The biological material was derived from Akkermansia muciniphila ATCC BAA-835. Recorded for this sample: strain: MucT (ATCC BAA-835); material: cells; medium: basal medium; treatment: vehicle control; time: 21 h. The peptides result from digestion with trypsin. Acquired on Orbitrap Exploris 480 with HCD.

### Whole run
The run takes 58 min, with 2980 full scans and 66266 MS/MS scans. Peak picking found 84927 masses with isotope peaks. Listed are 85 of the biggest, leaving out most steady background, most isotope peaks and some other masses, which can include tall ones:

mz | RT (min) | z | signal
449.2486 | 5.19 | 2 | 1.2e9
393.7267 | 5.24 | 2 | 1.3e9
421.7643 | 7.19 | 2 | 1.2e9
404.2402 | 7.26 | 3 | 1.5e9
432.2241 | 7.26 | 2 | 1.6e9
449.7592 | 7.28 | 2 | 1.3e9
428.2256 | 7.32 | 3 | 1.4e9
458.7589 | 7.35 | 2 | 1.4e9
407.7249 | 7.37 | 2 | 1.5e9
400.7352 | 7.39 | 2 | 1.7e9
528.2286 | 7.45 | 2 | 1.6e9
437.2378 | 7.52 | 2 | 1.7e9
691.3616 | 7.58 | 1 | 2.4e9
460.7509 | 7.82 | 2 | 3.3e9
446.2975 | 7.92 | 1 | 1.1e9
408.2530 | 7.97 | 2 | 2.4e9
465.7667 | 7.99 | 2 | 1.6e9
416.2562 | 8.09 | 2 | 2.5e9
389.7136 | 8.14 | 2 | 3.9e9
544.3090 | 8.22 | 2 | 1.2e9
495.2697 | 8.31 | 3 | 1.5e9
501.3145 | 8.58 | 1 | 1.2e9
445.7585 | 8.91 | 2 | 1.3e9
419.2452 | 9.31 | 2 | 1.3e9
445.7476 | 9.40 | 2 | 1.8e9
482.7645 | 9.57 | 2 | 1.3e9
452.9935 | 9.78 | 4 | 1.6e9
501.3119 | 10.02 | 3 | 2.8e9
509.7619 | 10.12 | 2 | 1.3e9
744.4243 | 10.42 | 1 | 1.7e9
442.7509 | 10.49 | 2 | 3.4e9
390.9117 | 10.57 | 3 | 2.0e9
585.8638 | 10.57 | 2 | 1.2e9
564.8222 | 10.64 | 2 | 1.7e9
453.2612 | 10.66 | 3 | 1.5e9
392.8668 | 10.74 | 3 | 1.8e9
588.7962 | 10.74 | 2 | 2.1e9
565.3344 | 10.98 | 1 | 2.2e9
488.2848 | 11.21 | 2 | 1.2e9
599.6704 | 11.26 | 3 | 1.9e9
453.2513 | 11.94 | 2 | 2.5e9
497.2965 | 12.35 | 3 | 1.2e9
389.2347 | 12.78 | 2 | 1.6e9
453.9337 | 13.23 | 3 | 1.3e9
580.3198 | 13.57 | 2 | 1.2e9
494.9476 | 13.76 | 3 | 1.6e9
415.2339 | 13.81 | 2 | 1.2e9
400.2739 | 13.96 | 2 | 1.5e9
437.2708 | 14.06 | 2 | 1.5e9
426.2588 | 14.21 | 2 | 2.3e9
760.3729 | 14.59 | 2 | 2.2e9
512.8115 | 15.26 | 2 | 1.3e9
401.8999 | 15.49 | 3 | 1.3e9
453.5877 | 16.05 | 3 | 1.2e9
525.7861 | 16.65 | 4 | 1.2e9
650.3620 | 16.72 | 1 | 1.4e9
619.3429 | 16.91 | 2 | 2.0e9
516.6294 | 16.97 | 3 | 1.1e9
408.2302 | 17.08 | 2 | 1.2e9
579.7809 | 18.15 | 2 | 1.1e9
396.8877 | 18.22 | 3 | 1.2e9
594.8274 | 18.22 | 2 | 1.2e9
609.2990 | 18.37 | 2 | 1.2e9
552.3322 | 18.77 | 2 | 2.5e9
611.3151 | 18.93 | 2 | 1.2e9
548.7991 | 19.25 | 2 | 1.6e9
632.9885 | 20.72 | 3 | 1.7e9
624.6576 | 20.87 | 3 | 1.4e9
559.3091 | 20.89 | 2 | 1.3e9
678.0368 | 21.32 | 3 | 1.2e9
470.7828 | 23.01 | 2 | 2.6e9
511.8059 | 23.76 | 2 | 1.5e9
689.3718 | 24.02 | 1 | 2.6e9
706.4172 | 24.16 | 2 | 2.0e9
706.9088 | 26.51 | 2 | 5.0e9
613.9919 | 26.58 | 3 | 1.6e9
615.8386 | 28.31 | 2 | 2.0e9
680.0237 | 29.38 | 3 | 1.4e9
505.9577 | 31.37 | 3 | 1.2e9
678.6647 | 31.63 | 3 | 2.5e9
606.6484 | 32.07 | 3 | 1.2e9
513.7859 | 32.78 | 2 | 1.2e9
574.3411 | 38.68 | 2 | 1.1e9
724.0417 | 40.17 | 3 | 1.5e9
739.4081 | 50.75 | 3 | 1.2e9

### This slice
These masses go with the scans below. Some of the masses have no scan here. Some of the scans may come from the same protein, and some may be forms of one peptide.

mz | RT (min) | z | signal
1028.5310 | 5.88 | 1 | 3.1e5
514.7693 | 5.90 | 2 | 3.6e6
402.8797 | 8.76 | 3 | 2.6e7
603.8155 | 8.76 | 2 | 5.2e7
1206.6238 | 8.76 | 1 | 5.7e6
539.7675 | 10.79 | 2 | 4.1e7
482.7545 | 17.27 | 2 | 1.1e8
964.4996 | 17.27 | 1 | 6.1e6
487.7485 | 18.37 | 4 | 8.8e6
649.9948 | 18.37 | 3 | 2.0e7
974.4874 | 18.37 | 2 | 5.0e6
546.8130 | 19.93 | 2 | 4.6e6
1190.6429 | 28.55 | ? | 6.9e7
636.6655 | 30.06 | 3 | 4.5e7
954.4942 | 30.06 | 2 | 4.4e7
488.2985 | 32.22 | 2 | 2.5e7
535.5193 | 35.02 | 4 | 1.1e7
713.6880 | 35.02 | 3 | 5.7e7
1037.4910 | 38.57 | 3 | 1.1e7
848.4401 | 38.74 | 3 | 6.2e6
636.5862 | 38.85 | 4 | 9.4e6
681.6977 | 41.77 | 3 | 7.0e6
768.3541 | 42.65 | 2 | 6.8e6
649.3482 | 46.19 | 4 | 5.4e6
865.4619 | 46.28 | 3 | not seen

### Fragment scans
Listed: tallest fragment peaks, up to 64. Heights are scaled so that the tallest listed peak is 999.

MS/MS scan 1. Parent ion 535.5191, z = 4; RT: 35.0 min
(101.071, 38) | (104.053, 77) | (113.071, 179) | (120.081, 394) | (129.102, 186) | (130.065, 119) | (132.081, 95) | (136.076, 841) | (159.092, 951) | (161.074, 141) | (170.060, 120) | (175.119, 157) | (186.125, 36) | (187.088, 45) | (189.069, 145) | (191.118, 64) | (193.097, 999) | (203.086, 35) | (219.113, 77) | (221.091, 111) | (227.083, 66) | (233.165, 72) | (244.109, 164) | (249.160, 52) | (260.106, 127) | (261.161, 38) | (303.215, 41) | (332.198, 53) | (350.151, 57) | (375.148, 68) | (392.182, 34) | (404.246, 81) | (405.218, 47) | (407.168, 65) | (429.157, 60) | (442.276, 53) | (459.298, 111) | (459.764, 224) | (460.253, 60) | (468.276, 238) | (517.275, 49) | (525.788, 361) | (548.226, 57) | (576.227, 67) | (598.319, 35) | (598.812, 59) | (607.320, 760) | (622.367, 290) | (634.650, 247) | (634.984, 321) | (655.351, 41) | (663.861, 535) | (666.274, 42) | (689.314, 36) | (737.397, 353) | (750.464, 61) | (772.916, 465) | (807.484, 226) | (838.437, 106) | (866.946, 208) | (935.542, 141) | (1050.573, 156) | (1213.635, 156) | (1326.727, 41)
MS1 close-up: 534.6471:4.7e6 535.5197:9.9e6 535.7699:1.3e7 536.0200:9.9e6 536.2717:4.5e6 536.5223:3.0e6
Annotated peaks:
- 101.071: immonium Q
- 104.053: immonium M
- 120.081: immonium F
- 136.076: immonium Y
- 159.092: immonium W
- 161.074: internal GM-CO
- 175.119: y1
- 186.125: internal GK
- 189.069: internal GM
- 191.118: internal AF-CO
- 193.097: a2
- 203.086: internal MA
- 219.113: internal AF
- 221.091: b2
- 233.165: internal FL-CO
- 244.109: internal WG
- 260.106: internal GMA
- 261.161: internal FL
- 303.215: y2
- 332.198: internal AFL
- 350.151: internal YW
- 375.148: internal WGM
- 392.182: internal LYD
- 404.246: y7^2+
- 405.218: y10^3+
- 407.168: b3
- 442.276: y4-NH3
- 459.764: y8-NH3^2+
- 468.276: y8^2+
- 517.275: y9-NH3^2+
- 525.788: y9^2+
- 598.319: y10-H2O^2+
- 598.812: y10-NH3^2+
- 607.320: y10^2+
- 622.367: y5
- 655.351: y11-NH3^2+
- 663.861: y11^2+
- 666.274: b6
- 737.397: y12^2+
- 750.464: y6
- 772.916: y13^2+
- 807.484: y7
- 838.437: y14^2+
- 866.946: y15^2+
- 935.542: y8
- 1050.573: y9
- 1213.635: y10
- 1326.727: y11
Call: GYWGMAFLYDQGKYGVKR [very high]

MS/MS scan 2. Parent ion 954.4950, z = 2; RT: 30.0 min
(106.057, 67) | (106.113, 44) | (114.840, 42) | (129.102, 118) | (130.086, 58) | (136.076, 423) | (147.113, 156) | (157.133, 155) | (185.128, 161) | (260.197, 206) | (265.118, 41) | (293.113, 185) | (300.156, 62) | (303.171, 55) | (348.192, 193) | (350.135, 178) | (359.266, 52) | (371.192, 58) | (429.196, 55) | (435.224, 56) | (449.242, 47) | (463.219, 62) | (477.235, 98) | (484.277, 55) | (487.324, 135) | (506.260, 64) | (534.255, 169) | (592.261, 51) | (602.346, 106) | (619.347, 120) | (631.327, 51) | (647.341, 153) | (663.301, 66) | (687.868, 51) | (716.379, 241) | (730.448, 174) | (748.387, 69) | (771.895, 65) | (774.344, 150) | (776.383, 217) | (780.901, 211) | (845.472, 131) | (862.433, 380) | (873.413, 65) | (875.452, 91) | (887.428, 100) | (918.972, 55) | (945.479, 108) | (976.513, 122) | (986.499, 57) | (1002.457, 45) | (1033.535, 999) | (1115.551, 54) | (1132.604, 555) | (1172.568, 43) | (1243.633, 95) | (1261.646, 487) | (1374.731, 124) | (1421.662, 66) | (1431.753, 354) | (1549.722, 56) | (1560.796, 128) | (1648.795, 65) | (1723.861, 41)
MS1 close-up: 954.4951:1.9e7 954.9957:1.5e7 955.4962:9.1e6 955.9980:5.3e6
Annotated peaks:
- 129.102: y1-H2O
- 130.086: y1-NH3
- 136.076: immonium Y
- 147.113: y1
- 157.133: a2
- 185.128: b2
- 260.197: y2
- 265.118: internal YE-CO
- 293.113: internal YE
- 300.156: internal EGL
- 348.192: b3
- 350.135: internal YEG
- 359.266: y3
- 429.196: internal EGLE
- 449.242: a4
- 463.219: internal LYEG
- 477.235: b4
- 487.324: y4
- 506.260: a5
- 534.255: b5
- 602.346: y5
- 619.347: a6
- 631.327: y11^2+
- 647.341: b6
- 687.868: y12^2+
- 716.379: y13^2+
- 730.448: y6
- 748.387: a7
- 771.895: y14-H2O^2+
- 776.383: b7
- 780.901: y14^2+
- 845.472: y7
- 862.433: y15^2+
- 875.452: b8
- 918.972: y16^2+
- 945.479: precursor-H2O^2+
- 976.513: y8
- 1033.535: y9
- 1132.604: y10
- 1243.633: y11-H2O
- 1261.646: y11
- 1374.731: y12
- 1421.662: b13
- 1431.753: y13
- 1549.722: b14
- 1560.796: y14
- 1648.795: b15
- 1723.861: y15
Call: ALYEGLEVGMDKDQVLK [very high]

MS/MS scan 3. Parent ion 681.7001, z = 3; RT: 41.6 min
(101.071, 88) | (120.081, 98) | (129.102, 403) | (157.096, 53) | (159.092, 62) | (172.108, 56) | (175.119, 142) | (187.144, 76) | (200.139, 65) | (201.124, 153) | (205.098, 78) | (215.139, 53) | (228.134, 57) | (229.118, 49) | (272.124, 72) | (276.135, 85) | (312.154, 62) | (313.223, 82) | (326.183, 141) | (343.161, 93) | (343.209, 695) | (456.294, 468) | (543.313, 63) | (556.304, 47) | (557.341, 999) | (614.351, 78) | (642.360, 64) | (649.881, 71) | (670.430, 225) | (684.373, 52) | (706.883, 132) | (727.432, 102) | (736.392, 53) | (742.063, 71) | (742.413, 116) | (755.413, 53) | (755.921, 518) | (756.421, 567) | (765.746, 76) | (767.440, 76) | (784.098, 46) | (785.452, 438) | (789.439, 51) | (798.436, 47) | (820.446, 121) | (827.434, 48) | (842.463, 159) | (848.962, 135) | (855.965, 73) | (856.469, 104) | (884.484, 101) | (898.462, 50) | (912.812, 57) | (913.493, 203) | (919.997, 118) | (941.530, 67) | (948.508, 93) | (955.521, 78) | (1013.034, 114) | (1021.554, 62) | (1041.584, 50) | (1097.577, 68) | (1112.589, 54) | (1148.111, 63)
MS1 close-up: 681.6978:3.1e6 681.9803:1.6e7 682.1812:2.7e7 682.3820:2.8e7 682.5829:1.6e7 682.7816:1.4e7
Annotated peaks:
- 120.081: immonium F
- 159.092: immonium W
- 175.119: y1
- 205.098: b2
- 276.135: b3
- 649.881: y13^2+
- 755.921: y15^2+
- 756.421: y15^2+ M+1
- 848.962: y16^2+
- 884.484: y17^2+
- 919.997: y18^2+
- 948.508: y19^2+
Call: FGAAWPDAARVLGLTAAEAR [high]
Probable second peptide in the scan: KAITEALDAKLEEVQAQADKAAVAGVDLTLPAR (5+), giving b2 200.139, b3 313.223, y3 343.209, y4 456.294, b5 543.313, y5 557.341, b6 614.351, y6 670.430, b7 727.432, y7 785.452, b8 842.463, b9 913.493

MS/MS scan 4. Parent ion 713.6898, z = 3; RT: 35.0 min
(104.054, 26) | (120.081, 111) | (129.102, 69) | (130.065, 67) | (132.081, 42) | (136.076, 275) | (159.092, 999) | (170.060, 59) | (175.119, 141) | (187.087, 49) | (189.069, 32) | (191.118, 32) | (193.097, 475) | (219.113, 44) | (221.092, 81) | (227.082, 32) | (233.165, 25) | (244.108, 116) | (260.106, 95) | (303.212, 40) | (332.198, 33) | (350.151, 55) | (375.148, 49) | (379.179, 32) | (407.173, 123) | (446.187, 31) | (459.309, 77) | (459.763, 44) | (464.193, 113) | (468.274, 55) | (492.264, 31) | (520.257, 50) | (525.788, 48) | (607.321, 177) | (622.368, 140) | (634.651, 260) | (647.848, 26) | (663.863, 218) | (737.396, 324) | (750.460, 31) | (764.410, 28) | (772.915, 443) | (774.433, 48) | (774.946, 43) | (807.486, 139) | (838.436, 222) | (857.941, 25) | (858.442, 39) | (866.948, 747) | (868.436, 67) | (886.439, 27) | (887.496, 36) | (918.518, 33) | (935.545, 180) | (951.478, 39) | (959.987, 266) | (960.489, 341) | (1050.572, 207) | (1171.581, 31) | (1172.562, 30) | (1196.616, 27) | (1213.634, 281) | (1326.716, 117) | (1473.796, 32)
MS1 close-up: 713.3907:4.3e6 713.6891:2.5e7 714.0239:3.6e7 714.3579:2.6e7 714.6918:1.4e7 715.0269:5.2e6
The same neutral mass as scan 1, at another charge and at about the same time. Recurring here: that scan's y10, y10^2+, y11, y11^2+, y12^2+, y13^2+, y14^2+ and y15^2+.
Annotated peaks:
- 104.054: immonium M
- 120.081: immonium F
- 136.076: immonium Y
- 159.092: immonium W
- 175.119: y1
- 189.069: internal GM
- 191.118: internal AF-CO
- 193.097: a2
- 219.113: internal AF
- 221.092: b2
- 244.108: internal WG
- 260.106: internal GMA
- 303.212: y2
- 332.198: internal AFL
- 350.151: internal YW
- 375.148: internal WGM
- 379.179: a3
- 407.173: b3
- 446.187: b4-H2O
- 459.309: y4
- 459.763: y8-NH3^2+
- 464.193: b4
- 468.274: y8^2+
- 525.788: y9^2+
- 607.321: y10^2+
- 622.368: y5
- 663.863: y11^2+
- 737.396: y12^2+
- 750.460: y6
- 772.915: y13^2+
- 807.486: y7
- 838.436: y14^2+
- 857.941: y15-H2O^2+
- 858.442: y15-H2O^2+ M+1
- 866.948: y15^2+
- 918.518: y8-NH3
- 935.545: y8
- 951.478: y16-NH3^2+
- 959.987: y16^2+
- 960.489: y16^2+ M+1
- 1050.572: y9
- 1196.616: y10-NH3
- 1213.634: y10
- 1326.716: y11
- 1473.796: y12
Call: GYWGMAFLYDQGKYGVKR [very high]

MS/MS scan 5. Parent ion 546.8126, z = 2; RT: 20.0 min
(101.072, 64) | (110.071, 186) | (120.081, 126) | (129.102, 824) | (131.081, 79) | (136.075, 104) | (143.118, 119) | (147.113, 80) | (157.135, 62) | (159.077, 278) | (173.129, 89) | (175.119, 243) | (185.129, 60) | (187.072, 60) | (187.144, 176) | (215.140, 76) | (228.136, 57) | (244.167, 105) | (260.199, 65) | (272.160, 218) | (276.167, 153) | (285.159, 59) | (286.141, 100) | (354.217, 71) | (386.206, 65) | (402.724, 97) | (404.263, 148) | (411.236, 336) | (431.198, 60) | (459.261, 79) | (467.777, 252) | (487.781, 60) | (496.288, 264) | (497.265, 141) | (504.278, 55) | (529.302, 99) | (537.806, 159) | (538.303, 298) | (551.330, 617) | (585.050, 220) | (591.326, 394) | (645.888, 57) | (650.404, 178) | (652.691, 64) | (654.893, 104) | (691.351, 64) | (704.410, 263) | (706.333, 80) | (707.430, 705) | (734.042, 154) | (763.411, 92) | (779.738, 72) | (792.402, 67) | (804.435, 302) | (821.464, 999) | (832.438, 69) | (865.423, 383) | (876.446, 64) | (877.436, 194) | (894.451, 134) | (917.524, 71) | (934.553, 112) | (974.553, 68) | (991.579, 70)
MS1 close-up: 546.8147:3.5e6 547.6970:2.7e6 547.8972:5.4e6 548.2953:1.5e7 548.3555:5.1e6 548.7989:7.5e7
Annotated peaks:
- 120.081: immonium F
- 131.081: a2
- 159.077: b2
- 175.119: y1
- 228.136: internal LN
- 244.167: a3
- 272.160: b3
- 276.167: y2
- 285.159: internal GLN
- 354.217: y6^2+
- 386.206: b4
- 402.724: y7-NH3^2+
- 404.263: y3
- 411.236: y7^2+
- 459.261: y8-NH3^2+
- 467.777: y8^2+
- 487.781: y9-NH3^2+
- 496.288: y9^2+
- 537.806: precursor-H2O^2+
- 538.303: precursor-NH3^2+
- 551.330: y4
- 650.404: y5
- 707.430: y6
- 804.435: y7-NH3
- 821.464: y7
- 917.524: y8-NH3
- 934.553: y8
- 974.553: y9-NH3
- 991.579: y9
Call: TGLNGVFKTR [very high]

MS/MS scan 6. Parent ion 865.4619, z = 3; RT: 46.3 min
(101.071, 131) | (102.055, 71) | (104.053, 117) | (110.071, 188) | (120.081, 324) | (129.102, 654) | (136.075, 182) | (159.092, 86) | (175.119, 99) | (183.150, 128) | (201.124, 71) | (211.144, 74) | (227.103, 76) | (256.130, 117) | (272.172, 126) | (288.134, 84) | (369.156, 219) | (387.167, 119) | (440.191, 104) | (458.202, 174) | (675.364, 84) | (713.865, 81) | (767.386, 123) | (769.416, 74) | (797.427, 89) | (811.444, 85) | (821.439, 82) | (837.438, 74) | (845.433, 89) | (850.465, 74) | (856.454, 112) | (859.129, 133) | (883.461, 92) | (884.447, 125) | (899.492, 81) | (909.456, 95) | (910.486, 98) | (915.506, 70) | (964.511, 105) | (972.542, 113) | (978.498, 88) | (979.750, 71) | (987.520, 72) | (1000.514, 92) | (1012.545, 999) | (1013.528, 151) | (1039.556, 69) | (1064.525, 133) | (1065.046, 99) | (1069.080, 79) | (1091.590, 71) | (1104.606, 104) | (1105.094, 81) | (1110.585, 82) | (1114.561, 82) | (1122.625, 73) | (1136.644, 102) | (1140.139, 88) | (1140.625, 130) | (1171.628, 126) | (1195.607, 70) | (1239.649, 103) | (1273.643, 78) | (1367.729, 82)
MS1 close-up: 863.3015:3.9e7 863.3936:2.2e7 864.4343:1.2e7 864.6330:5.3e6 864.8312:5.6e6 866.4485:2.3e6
Annotated peaks:
- 102.055: a1
- 110.071: immonium H
- 120.081: immonium F
- 159.092: immonium W
- 175.119: y1
- 183.150: internal IP-CO
- 201.124: internal IS
- 211.144: internal IP
- 227.103: internal PE
- 288.134: a2
- 369.156: b3-H2O
- 387.167: b3
- 440.191: b4-H2O
- 458.202: b4
- 675.364: y12-H2O^2+
- 769.416: y14^2+
- 797.427: y7
- 1012.545: y18^2+
- 1039.556: y9
- 1069.080: y19^2+
- 1104.606: y20^2+
- 1110.585: y10
- 1114.561: b10
- 1140.139: y21^2+
- 1239.649: y11
- 1367.729: y12
Call: EWAAIPEFLGLKEAELHISDAVR [very high]

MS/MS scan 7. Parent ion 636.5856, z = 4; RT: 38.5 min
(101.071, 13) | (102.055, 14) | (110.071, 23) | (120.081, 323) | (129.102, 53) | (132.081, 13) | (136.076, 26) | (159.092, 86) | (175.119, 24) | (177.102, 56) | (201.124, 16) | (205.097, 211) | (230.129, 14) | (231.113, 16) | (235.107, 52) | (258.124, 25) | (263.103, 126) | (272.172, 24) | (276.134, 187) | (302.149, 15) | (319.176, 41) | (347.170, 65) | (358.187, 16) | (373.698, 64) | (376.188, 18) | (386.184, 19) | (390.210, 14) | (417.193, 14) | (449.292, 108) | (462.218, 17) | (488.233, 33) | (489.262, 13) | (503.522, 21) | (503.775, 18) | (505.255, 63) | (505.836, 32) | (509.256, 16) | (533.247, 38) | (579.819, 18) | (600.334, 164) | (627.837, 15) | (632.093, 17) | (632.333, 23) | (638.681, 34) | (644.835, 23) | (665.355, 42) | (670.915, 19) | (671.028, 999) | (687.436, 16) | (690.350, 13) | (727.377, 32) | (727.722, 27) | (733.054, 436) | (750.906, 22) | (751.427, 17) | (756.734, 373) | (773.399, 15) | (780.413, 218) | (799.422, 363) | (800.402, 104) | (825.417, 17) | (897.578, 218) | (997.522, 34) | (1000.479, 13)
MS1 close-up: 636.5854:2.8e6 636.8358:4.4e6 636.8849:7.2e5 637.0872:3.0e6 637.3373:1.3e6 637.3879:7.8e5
Against scan 3, this peptide measures about 500.23 Da heavier. The peaks in common include that scan's b2, b3 and y1.
Annotated peaks:
- 101.071: immonium Q
- 102.055: immonium E
- 120.081: immonium F
- 159.092: immonium W
- 175.119: y1
- 177.102: a2
- 205.097: b2
- 258.124: b3-H2O
- 276.134: b3
- 319.176: a4
- 347.170: b4
- 373.698: y6^2+
- 386.184: internal GAAW
- 390.210: y3
- 505.255: a5
- 509.256: y9^2+
- 533.247: b5
- 600.334: y17^3+
- 632.333: precursor-NH3^4+
- 638.681: y18^3+
- 644.835: y12^2+
- 671.028: y19^3+
- 733.054: y20^3+
- 750.906: y14^2+
- 756.734: y21^3+
- 780.413: y22^3+
- 799.422: b16^2+
- 997.522: y19-NH3^2+
- 1000.479: y9-NH3
Call: FGAAWPDAARVLGLTAAEAREQSR [very high]

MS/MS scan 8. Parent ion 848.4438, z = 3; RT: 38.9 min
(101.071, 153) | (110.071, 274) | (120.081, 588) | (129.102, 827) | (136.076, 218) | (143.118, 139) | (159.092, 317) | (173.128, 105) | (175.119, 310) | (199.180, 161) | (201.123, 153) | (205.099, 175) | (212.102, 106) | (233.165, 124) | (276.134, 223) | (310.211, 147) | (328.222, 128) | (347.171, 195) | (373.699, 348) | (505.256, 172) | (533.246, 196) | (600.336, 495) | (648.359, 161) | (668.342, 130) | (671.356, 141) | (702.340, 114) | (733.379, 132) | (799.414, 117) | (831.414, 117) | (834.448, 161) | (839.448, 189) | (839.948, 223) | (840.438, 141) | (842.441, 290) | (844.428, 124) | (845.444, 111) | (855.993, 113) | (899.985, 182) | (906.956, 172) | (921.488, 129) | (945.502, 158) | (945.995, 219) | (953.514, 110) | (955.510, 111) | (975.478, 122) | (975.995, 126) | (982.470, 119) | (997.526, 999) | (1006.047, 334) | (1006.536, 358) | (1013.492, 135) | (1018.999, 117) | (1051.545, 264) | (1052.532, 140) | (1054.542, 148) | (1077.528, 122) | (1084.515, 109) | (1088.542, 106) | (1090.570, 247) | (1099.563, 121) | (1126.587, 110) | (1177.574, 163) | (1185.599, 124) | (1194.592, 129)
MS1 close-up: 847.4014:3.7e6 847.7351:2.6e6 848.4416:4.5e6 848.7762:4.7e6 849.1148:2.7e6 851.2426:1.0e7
Same neutral mass as scan 7, at another charge and at about the same time. The peaks in common include that scan's b2, b3, b4, b5, b16^2+, y1 and y6^2+.
Annotated peaks:
- 101.071: immonium Q
- 120.081: immonium F
- 159.092: immonium W
- 175.119: y1
- 205.099: b2
- 276.134: b3
- 347.171: b4
- 373.699: y6^2+
- 505.256: a5
- 533.246: b5
- 799.414: b16^2+
- 842.441: precursor-H2O^3+
- 899.985: y17^2+
- 997.526: y19-NH3^2+
- 1006.047: y19^2+
- 1090.570: y20-NH3^2+
Call: FGAAWPDAARVLGLTAAEAREQSR [high]

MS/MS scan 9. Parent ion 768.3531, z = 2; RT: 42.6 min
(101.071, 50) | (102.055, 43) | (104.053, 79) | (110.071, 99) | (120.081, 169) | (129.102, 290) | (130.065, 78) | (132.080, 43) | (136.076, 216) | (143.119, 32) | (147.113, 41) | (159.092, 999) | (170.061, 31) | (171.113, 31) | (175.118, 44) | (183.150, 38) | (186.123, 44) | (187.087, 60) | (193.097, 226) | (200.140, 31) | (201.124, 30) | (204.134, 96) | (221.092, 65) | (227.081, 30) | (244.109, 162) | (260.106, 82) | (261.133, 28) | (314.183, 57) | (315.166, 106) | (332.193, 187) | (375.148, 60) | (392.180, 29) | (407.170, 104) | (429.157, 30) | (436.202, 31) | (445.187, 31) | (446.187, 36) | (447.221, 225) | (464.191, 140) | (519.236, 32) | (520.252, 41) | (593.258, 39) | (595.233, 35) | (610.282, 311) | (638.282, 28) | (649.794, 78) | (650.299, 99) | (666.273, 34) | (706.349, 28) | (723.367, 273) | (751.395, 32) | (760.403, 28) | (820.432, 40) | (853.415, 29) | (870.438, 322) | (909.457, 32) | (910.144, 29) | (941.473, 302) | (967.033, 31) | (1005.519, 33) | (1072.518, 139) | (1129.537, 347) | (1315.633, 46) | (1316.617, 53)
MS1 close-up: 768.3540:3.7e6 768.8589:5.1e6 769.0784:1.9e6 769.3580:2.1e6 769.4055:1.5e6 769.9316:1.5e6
Against scan 1, this peptide measures about 603.36 Da lighter. The peaks in common include scan 1's b2, b3 and b6. Moved by the same mass: that scan's y6 to 147.113 (y1 here), y7 to 204.134 (y2 here), y8 to 332.193 (y3 here), y9 to 447.221 (y4 here), y10 to 610.282 (y5 here).
Annotated peaks:
- 101.071: immonium Q
- 104.053: immonium M
- 120.081: immonium F
- 129.102: y1-H2O
- 136.076: immonium Y
- 147.113: y1
- 159.092: immonium W
- 186.123: y2-H2O
- 193.097: a2
- 204.134: y2
- 221.092: b2
- 244.109: internal WG
- 260.106: internal GMA
- 314.183: y3-H2O
- 315.166: y3-NH3
- 332.193: y3
- 375.148: internal WGM
- 392.180: internal LYD
- 407.170: b3
- 436.202: a4
- 446.187: b4-H2O
- 447.221: y4
- 464.191: b4
- 593.258: y5-NH3
- 595.233: b5
- 610.282: y5
- 649.794: y11-NH3^2+
- 650.299: y11-NH3^2+ M+1
- 666.273: b6
- 706.349: y6-NH3
- 723.367: y6
- 853.415: y7-NH3
- 870.438: y7
- 941.473: y8
- 1072.518: y9
- 1129.537: y10
Call: GYWGMAFLYDQGK [very high]

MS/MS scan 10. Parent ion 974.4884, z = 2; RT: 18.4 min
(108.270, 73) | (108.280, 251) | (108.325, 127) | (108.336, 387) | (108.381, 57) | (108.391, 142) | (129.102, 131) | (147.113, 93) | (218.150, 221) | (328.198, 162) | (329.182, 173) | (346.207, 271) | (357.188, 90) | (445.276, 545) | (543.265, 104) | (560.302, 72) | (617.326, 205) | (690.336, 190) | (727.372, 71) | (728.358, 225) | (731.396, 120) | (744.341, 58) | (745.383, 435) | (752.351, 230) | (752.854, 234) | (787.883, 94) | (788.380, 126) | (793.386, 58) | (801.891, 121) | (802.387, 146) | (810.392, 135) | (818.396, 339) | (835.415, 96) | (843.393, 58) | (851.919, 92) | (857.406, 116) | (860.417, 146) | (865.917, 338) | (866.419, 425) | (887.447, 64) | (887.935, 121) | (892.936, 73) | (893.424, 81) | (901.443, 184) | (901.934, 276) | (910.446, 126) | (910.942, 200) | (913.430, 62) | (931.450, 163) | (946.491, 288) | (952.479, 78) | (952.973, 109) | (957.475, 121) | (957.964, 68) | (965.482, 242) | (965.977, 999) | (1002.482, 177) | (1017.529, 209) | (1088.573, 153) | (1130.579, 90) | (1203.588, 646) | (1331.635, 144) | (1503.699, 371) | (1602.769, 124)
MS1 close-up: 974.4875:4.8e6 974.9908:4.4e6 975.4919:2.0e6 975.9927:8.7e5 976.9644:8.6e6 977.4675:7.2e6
Annotated peaks:
- 129.102: y1-H2O
- 147.113: y1
- 218.150: y2
- 328.198: y3-H2O
- 329.182: y3-NH3
- 346.207: y3
- 357.188: b3
- 445.276: y4
- 543.265: b4
- 560.302: y5
- 617.326: y6
- 690.336: b5
- 727.372: y7-H2O
- 728.358: y7-NH3
- 745.383: y7
- 752.351: b13^2+
- 752.854: b13^2+ M+1
- 787.883: y14-NH3^2+
- 788.380: y14-NH3^2+ M+1
- 801.891: b14^2+
- 802.387: b14^2+ M+1
- 818.396: b6
- 843.393: y8-NH3
- 851.919: y15-H2O^2+
- 857.406: b15-NH3^2+
- 860.417: y8
- 865.917: b15^2+
- 866.419: b15^2+ M+1
- 901.443: b16^2+
- 913.430: y9-H2O
- 931.450: y9
- 946.491: b7
- 965.482: precursor-H2O^2+
- 965.977: precursor-NH3^2+
- 1002.482: y10
- 1017.529: b8
- 1088.573: b9
- 1130.579: y11
- 1203.588: b10
- 1503.699: b13
- 1602.769: b14
Call: AREWFQKAADQGDVQAK [very high]

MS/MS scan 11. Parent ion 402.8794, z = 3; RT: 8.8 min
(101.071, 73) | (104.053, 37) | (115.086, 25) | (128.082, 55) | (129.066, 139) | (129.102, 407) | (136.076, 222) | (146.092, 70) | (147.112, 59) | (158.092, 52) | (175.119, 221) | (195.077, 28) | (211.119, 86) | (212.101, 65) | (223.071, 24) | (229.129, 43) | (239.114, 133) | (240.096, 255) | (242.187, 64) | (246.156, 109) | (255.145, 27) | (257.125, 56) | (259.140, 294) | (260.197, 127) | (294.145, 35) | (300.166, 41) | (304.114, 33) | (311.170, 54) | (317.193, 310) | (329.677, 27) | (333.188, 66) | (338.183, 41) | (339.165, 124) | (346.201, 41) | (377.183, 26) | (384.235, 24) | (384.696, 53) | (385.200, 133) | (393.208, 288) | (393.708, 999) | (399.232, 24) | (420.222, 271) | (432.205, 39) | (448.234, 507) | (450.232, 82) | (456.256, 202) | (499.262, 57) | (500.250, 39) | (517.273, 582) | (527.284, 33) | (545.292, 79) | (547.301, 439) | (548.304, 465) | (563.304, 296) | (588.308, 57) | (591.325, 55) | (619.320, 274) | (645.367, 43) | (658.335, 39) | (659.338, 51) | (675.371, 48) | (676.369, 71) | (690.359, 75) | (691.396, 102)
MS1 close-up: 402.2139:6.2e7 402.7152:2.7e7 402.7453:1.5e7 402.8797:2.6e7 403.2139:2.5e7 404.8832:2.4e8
Annotated peaks:
- 136.076: immonium Y
- 158.092: y1-NH3
- 175.119: y1
- 257.125: internal GAAG
- 259.140: y5^2+
- 311.170: b4-NH3
- 333.188: y3
- 385.200: b9-H2O^2+
- 399.232: b5
- 420.222: y4
- 456.256: b6
- 499.262: y5-H2O
- 500.250: y5-NH3
- 517.273: y5
- 588.308: y6
- 591.325: a7
- 619.320: b7
- 690.359: b8
Call: KAGAAGYAPSASR [high]

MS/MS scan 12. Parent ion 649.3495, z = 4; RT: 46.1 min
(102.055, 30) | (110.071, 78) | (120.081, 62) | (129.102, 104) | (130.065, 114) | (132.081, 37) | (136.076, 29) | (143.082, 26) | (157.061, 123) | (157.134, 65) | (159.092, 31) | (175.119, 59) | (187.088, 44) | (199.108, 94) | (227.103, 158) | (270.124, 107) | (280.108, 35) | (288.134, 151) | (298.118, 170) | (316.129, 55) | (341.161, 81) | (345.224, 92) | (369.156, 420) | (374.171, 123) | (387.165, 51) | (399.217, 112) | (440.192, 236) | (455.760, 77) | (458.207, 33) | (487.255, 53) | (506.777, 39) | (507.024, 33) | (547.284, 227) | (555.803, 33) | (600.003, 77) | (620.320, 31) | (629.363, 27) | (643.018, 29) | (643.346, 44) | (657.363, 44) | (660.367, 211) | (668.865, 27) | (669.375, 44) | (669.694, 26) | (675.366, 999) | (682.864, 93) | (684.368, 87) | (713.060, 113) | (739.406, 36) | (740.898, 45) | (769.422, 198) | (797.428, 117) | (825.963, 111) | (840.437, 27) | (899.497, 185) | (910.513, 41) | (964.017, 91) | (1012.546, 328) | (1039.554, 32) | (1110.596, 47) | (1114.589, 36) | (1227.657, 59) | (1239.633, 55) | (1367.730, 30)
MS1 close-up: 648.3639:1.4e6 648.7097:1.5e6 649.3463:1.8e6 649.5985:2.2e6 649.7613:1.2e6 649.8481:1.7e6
Same neutral mass as scan 6, in a different charge state and at about the same time. The peaks in common include that scan's y1, y7, y9, y10, y11, y12, y14^2+ and y18^2+.
Annotated peaks:
- 102.055: a1
- 110.071: immonium H
- 120.081: immonium F
- 143.082: internal AA
- 159.092: immonium W
- 175.119: y1
- 199.108: internal PE-CO
- 227.103: internal PE
- 288.134: a2
- 298.118: b2-H2O
- 316.129: b2
- 345.224: y3
- 369.156: b3-H2O
- 374.171: internal PEF
- 387.165: b3
- 399.217: y7^2+
- 440.192: b4-H2O
- 455.760: y8^2+
- 458.207: b4
- 487.255: internal IPEF
- 547.284: y5
- 555.803: y10^2+
- 600.003: y16^3+
- 620.320: y11^2+
- 643.018: y17^3+
- 643.346: y6-NH3
- 657.363: internal PEFLGL
- 660.367: y6
- 675.366: y18^3+
- 684.368: y12^2+
- 713.060: y19^3+
- 769.422: y14^2+
- 797.428: y7
- 825.963: y15^2+
- 899.497: y16^2+
- 910.513: y8
- 964.017: y17^2+
- 1012.546: y18^2+
- 1039.554: y9
- 1110.596: y10
- 1239.633: y11
- 1367.730: y12
Call: EWAAIPEFLGLKEAELHISDAVR [very high]

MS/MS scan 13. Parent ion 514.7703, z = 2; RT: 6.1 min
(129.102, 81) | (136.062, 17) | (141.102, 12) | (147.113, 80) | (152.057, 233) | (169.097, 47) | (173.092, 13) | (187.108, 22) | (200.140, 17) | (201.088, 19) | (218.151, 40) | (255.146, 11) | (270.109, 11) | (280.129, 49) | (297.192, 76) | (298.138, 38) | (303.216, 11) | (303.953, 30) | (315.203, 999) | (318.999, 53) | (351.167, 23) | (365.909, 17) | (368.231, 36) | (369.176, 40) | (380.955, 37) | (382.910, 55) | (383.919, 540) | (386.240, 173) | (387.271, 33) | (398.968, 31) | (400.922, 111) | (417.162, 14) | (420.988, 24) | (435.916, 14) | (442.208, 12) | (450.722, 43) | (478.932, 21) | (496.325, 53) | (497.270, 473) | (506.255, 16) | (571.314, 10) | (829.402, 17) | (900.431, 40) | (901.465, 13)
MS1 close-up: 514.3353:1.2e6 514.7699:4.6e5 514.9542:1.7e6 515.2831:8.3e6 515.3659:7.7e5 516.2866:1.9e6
Annotated peaks:
- 129.102: y1-H2O
- 147.113: y1
- 200.140: b2
- 303.216: y2
- 442.208: y7-NH3^2+
- 450.722: y7^2+
- 506.255: precursor-NH3^2+
- 571.314: y4
- 829.402: y6
- 900.431: y7
Call: KAEEMHRK [high]

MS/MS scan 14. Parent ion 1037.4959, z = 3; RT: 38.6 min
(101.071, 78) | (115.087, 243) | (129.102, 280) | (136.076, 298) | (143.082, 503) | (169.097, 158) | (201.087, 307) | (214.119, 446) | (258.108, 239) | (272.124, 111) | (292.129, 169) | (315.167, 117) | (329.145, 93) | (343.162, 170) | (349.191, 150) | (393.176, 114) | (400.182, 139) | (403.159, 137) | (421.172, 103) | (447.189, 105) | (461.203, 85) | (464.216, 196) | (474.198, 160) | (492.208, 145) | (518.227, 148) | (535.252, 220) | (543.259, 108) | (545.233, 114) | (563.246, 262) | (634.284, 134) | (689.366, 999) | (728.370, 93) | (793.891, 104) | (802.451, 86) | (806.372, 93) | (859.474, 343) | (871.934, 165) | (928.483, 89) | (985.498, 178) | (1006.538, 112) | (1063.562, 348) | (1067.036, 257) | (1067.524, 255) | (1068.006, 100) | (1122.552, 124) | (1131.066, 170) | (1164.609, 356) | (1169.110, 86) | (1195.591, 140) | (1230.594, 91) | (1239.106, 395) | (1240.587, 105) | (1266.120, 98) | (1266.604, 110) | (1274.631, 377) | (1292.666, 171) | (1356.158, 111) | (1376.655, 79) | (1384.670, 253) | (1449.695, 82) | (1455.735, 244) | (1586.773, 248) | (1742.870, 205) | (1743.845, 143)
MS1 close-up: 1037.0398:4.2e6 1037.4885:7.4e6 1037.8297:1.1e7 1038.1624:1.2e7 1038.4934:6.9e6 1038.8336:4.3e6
Annotated peaks:
- 101.071: immonium Q
- 115.087: a2
- 129.102: y1-H2O
- 136.076: immonium Y
- 143.082: b2
- 201.087: internal AE
- 214.119: b3
- 258.108: internal EQ
- 272.124: internal AAE
- 292.129: internal QY
- 315.167: a4
- 329.145: internal AAEG
- 343.162: b4
- 349.191: y3
- 393.176: internal YQT
- 400.182: b5
- 403.159: internal EQY-H2O
- 421.172: internal EQY
- 447.189: y4-NH3
- 464.216: y4
- 535.252: a6
- 543.259: internal PKDMA
- 545.233: b6-H2O
- 563.246: b6
- 634.284: b7
- 689.366: y6
- 728.370: y13^2+
- 793.891: y14^2+
- 802.451: y7
- 859.474: y8
- 871.934: y16^2+
- 928.483: y17^2+
- 985.498: y18^2+
- 1006.538: y9
- 1063.562: y10
- 1067.036: y19^2+
- 1122.552: y20-NH3^2+
- 1131.066: y20^2+
- 1164.609: y11
- 1195.591: y21^2+
- 1230.594: y22-NH3^2+
- 1239.106: y22^2+
- 1274.631: y23^2+
- 1292.666: y12
- 1356.158: y24^2+
- 1384.670: y25^2+
- 1455.735: y13
- 1586.773: y14
- 1742.870: y16
Call: AAAEGYASEQYNLGVMYQTGFGLPKDMAK [very high]

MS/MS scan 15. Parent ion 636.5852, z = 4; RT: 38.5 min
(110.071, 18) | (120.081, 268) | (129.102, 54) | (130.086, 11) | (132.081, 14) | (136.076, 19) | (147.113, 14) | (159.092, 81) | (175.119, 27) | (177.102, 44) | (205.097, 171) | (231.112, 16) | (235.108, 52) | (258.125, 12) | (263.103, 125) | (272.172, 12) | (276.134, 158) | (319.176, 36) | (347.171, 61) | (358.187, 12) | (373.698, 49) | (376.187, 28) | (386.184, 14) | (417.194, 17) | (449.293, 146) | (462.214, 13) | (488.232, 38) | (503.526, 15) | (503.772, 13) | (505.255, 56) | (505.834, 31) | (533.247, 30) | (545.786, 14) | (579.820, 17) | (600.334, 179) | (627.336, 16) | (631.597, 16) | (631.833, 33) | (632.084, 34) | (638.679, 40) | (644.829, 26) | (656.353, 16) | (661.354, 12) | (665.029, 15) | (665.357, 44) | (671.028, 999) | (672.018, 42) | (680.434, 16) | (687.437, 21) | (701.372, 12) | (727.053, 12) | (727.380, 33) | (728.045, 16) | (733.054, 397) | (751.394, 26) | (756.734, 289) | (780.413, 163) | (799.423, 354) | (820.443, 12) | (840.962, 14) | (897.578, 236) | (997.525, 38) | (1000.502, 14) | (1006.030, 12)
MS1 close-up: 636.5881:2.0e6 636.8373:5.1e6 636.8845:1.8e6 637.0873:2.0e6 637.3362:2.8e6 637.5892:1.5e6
The same precursor as scan 7 and at about the same time. Recurring here: scan 7's y6^2+, y12^2+, y17^3+, y18^3+, y19^3+, y20^3+, y21^3+ and y22^3+.
Annotated peaks:
- 120.081: immonium F
- 159.092: immonium W
- 175.119: y1
- 177.102: a2
- 205.097: b2
- 258.125: b3-H2O
- 276.134: b3
- 319.176: a4
- 347.171: b4
- 373.698: y6^2+
- 386.184: internal GAAW
- 505.255: a5
- 533.247: b5
- 600.334: y17^3+
- 632.084: precursor-H2O^4+
- 638.679: y18^3+
- 644.829: y12^2+
- 671.028: y19^3+
- 701.372: y13^2+
- 733.054: y20^3+
- 756.734: y21^3+
- 780.413: y22^3+
- 799.423: b16^2+
- 820.443: y15-NH3^2+
- 997.525: y19-NH3^2+
- 1006.030: y19^2+
Call: FGAAWPDAARVLGLTAAEAREQSR [high]

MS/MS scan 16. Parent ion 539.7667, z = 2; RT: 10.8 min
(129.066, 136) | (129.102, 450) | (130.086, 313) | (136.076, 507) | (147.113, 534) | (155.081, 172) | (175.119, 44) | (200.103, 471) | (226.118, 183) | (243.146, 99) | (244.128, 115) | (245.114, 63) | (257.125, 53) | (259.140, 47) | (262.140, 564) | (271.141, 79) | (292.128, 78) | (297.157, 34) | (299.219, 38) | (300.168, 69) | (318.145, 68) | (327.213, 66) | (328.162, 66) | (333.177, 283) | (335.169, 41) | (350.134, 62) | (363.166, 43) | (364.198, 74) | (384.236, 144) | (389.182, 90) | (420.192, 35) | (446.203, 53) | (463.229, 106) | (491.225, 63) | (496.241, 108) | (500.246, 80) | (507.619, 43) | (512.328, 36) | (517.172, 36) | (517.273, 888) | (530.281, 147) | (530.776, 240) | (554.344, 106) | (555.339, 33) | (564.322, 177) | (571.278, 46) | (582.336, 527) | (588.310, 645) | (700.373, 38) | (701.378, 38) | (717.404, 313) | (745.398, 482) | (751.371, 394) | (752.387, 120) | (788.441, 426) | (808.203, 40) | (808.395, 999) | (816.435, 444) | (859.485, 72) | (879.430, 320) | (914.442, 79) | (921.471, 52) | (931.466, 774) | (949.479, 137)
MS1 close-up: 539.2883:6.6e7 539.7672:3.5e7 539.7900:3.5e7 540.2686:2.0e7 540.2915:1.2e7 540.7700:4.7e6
Compared with scan 11, this peptide measures about 128.10 Da lighter. Shared peaks include that scan's y1, y5 and y6. Shifted by that mass: that scan's b5 to 271.141 (b4 here), b6 to 328.162 (b5 here), b7 to 491.225 (b6 here).
Annotated peaks:
- 129.066: b2
- 136.076: immonium Y
- 175.119: y1
- 200.103: b3
- 243.146: a4
- 257.125: internal GAAG
- 271.141: b4
- 292.128: internal AGY
- 300.168: a5
- 328.162: b5
- 363.166: internal AAGY
- 389.182: internal GYAP
- 463.229: a6
- 491.225: b6
- 500.246: y5-NH3
- 517.273: y5
- 571.278: y6-NH3
- 588.310: y6
- 751.371: y7
- 808.395: y8
- 879.430: y9
Call: AGAAGYAPSASR [very high]

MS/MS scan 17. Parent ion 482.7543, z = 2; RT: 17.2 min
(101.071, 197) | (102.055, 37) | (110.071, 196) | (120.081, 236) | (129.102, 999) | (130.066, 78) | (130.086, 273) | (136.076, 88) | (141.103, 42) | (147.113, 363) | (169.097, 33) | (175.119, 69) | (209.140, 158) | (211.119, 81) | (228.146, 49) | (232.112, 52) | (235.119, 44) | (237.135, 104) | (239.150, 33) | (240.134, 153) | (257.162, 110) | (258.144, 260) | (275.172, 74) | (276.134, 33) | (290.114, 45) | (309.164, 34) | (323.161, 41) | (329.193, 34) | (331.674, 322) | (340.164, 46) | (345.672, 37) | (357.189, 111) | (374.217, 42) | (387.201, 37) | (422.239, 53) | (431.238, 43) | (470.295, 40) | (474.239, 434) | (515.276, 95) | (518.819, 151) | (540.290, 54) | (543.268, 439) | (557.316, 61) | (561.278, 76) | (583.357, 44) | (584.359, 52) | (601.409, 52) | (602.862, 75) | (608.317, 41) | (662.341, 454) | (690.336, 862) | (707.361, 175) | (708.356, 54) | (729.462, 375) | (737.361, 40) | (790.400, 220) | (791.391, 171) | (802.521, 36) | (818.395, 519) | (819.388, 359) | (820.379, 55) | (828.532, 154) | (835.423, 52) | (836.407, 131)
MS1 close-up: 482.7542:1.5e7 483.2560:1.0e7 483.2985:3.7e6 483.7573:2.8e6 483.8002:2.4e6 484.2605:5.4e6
Compared with scan 10, the neutral mass is about 983.47 Da lighter. The peaks in common include that scan's b3, b4, b5, b6 and y1.
Annotated peaks:
- 101.071: immonium Q
- 102.055: immonium E
- 120.081: immonium F
- 129.102: y1-H2O
- 130.086: y1-NH3
- 147.113: y1
- 211.119: b2-NH3
- 228.146: b2
- 257.162: y2-H2O
- 258.144: y2-NH3
- 275.172: y2
- 276.134: internal FQ
- 329.193: a3
- 340.164: b3-NH3
- 345.672: b5^2+
- 357.189: b3
- 422.239: y3
- 474.239: precursor-NH3^2+
- 515.276: a4
- 543.268: b4
- 608.317: y4
- 662.341: a5
- 690.336: b5
- 737.361: y5
- 790.400: a6
- 818.395: b6
Call: AREWFQK [very high]

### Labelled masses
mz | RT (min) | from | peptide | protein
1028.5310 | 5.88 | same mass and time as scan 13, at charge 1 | KAEEMHRK | Sel1 domain protein repeat-containing protein (B2UNS3)
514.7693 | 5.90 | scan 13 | KAEEMHRK | Sel1 domain protein repeat-containing protein (B2UNS3)
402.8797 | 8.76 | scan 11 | KAGAAGYAPSASR | Sel1 domain protein repeat-containing protein (B2UNS3)
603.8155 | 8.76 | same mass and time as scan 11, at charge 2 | KAGAAGYAPSASR | Sel1 domain protein repeat-containing protein (B2UNS3)
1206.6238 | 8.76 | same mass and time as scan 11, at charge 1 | KAGAAGYAPSASR | Sel1 domain protein repeat-containing protein (B2UNS3)
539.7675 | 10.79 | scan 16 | AGAAGYAPSASR | Sel1 domain protein repeat-containing protein (B2UNS3)
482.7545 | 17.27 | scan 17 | AREWFQK | Sel1 domain protein repeat-containing protein (B2UNS3)
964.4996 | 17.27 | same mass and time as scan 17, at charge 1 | AREWFQK | Sel1 domain protein repeat-containing protein (B2UNS3)
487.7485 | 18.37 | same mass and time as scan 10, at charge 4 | AREWFQKAADQGDVQAK | Sel1 domain protein repeat-containing protein (B2UNS3)
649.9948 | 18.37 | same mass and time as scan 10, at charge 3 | AREWFQKAADQGDVQAK | Sel1 domain protein repeat-containing protein (B2UNS3)
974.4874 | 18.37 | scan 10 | AREWFQKAADQGDVQAK | Sel1 domain protein repeat-containing protein (B2UNS3)
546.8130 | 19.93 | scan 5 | TGLNGVFKTR | Sel1 domain protein repeat-containing protein (B2UNS3)
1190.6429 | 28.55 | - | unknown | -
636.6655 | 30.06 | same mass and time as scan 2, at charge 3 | ALYEGLEVGMDKDQVLK | Sel1 domain protein repeat-containing protein (B2UNS3)
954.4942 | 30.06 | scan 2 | ALYEGLEVGMDKDQVLK | Sel1 domain protein repeat-containing protein (B2UNS3)
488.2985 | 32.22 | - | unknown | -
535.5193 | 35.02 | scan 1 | GYWGMAFLYDQGKYGVKR | Sel1 domain protein repeat-containing protein (B2UNS3)
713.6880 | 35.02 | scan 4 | GYWGMAFLYDQGKYGVKR | Sel1 domain protein repeat-containing protein (B2UNS3)
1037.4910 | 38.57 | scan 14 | AAAEGYASEQYNLGVMYQTGFGLPKDMAK | Sel1 domain protein repeat-containing protein (B2UNS3)
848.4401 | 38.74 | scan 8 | FGAAWPDAARVLGLTAAEAREQSR | Sel1 domain protein repeat-containing protein (B2UNS3)
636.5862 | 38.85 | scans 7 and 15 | FGAAWPDAARVLGLTAAEAREQSR | Sel1 domain protein repeat-containing protein (B2UNS3)
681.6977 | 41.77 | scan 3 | FGAAWPDAARVLGLTAAEAR | Sel1 domain protein repeat-containing protein (B2UNS3)
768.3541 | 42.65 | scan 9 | GYWGMAFLYDQGK | Sel1 domain protein repeat-containing protein (B2UNS3)
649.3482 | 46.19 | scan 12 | EWAAIPEFLGLKEAELHISDAVR | Sel1 domain protein repeat-containing protein (B2UNS3)
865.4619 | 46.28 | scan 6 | EWAAIPEFLGLKEAELHISDAVR | Sel1 domain protein repeat-containing protein (B2UNS3)

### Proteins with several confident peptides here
- Scans 1, 2, 3, 4, 5, 6, 7, 8, 9, 10, 11, 12, 13, 14, 15, 16 and 17: 13 peptides of Sel1 domain protein repeat-containing protein (Amuc_1976, B2UNS3). These scans cover residues 21-37, 57-66, 194-216, 241-258, 262-305 and 310-355 of its 362 residues.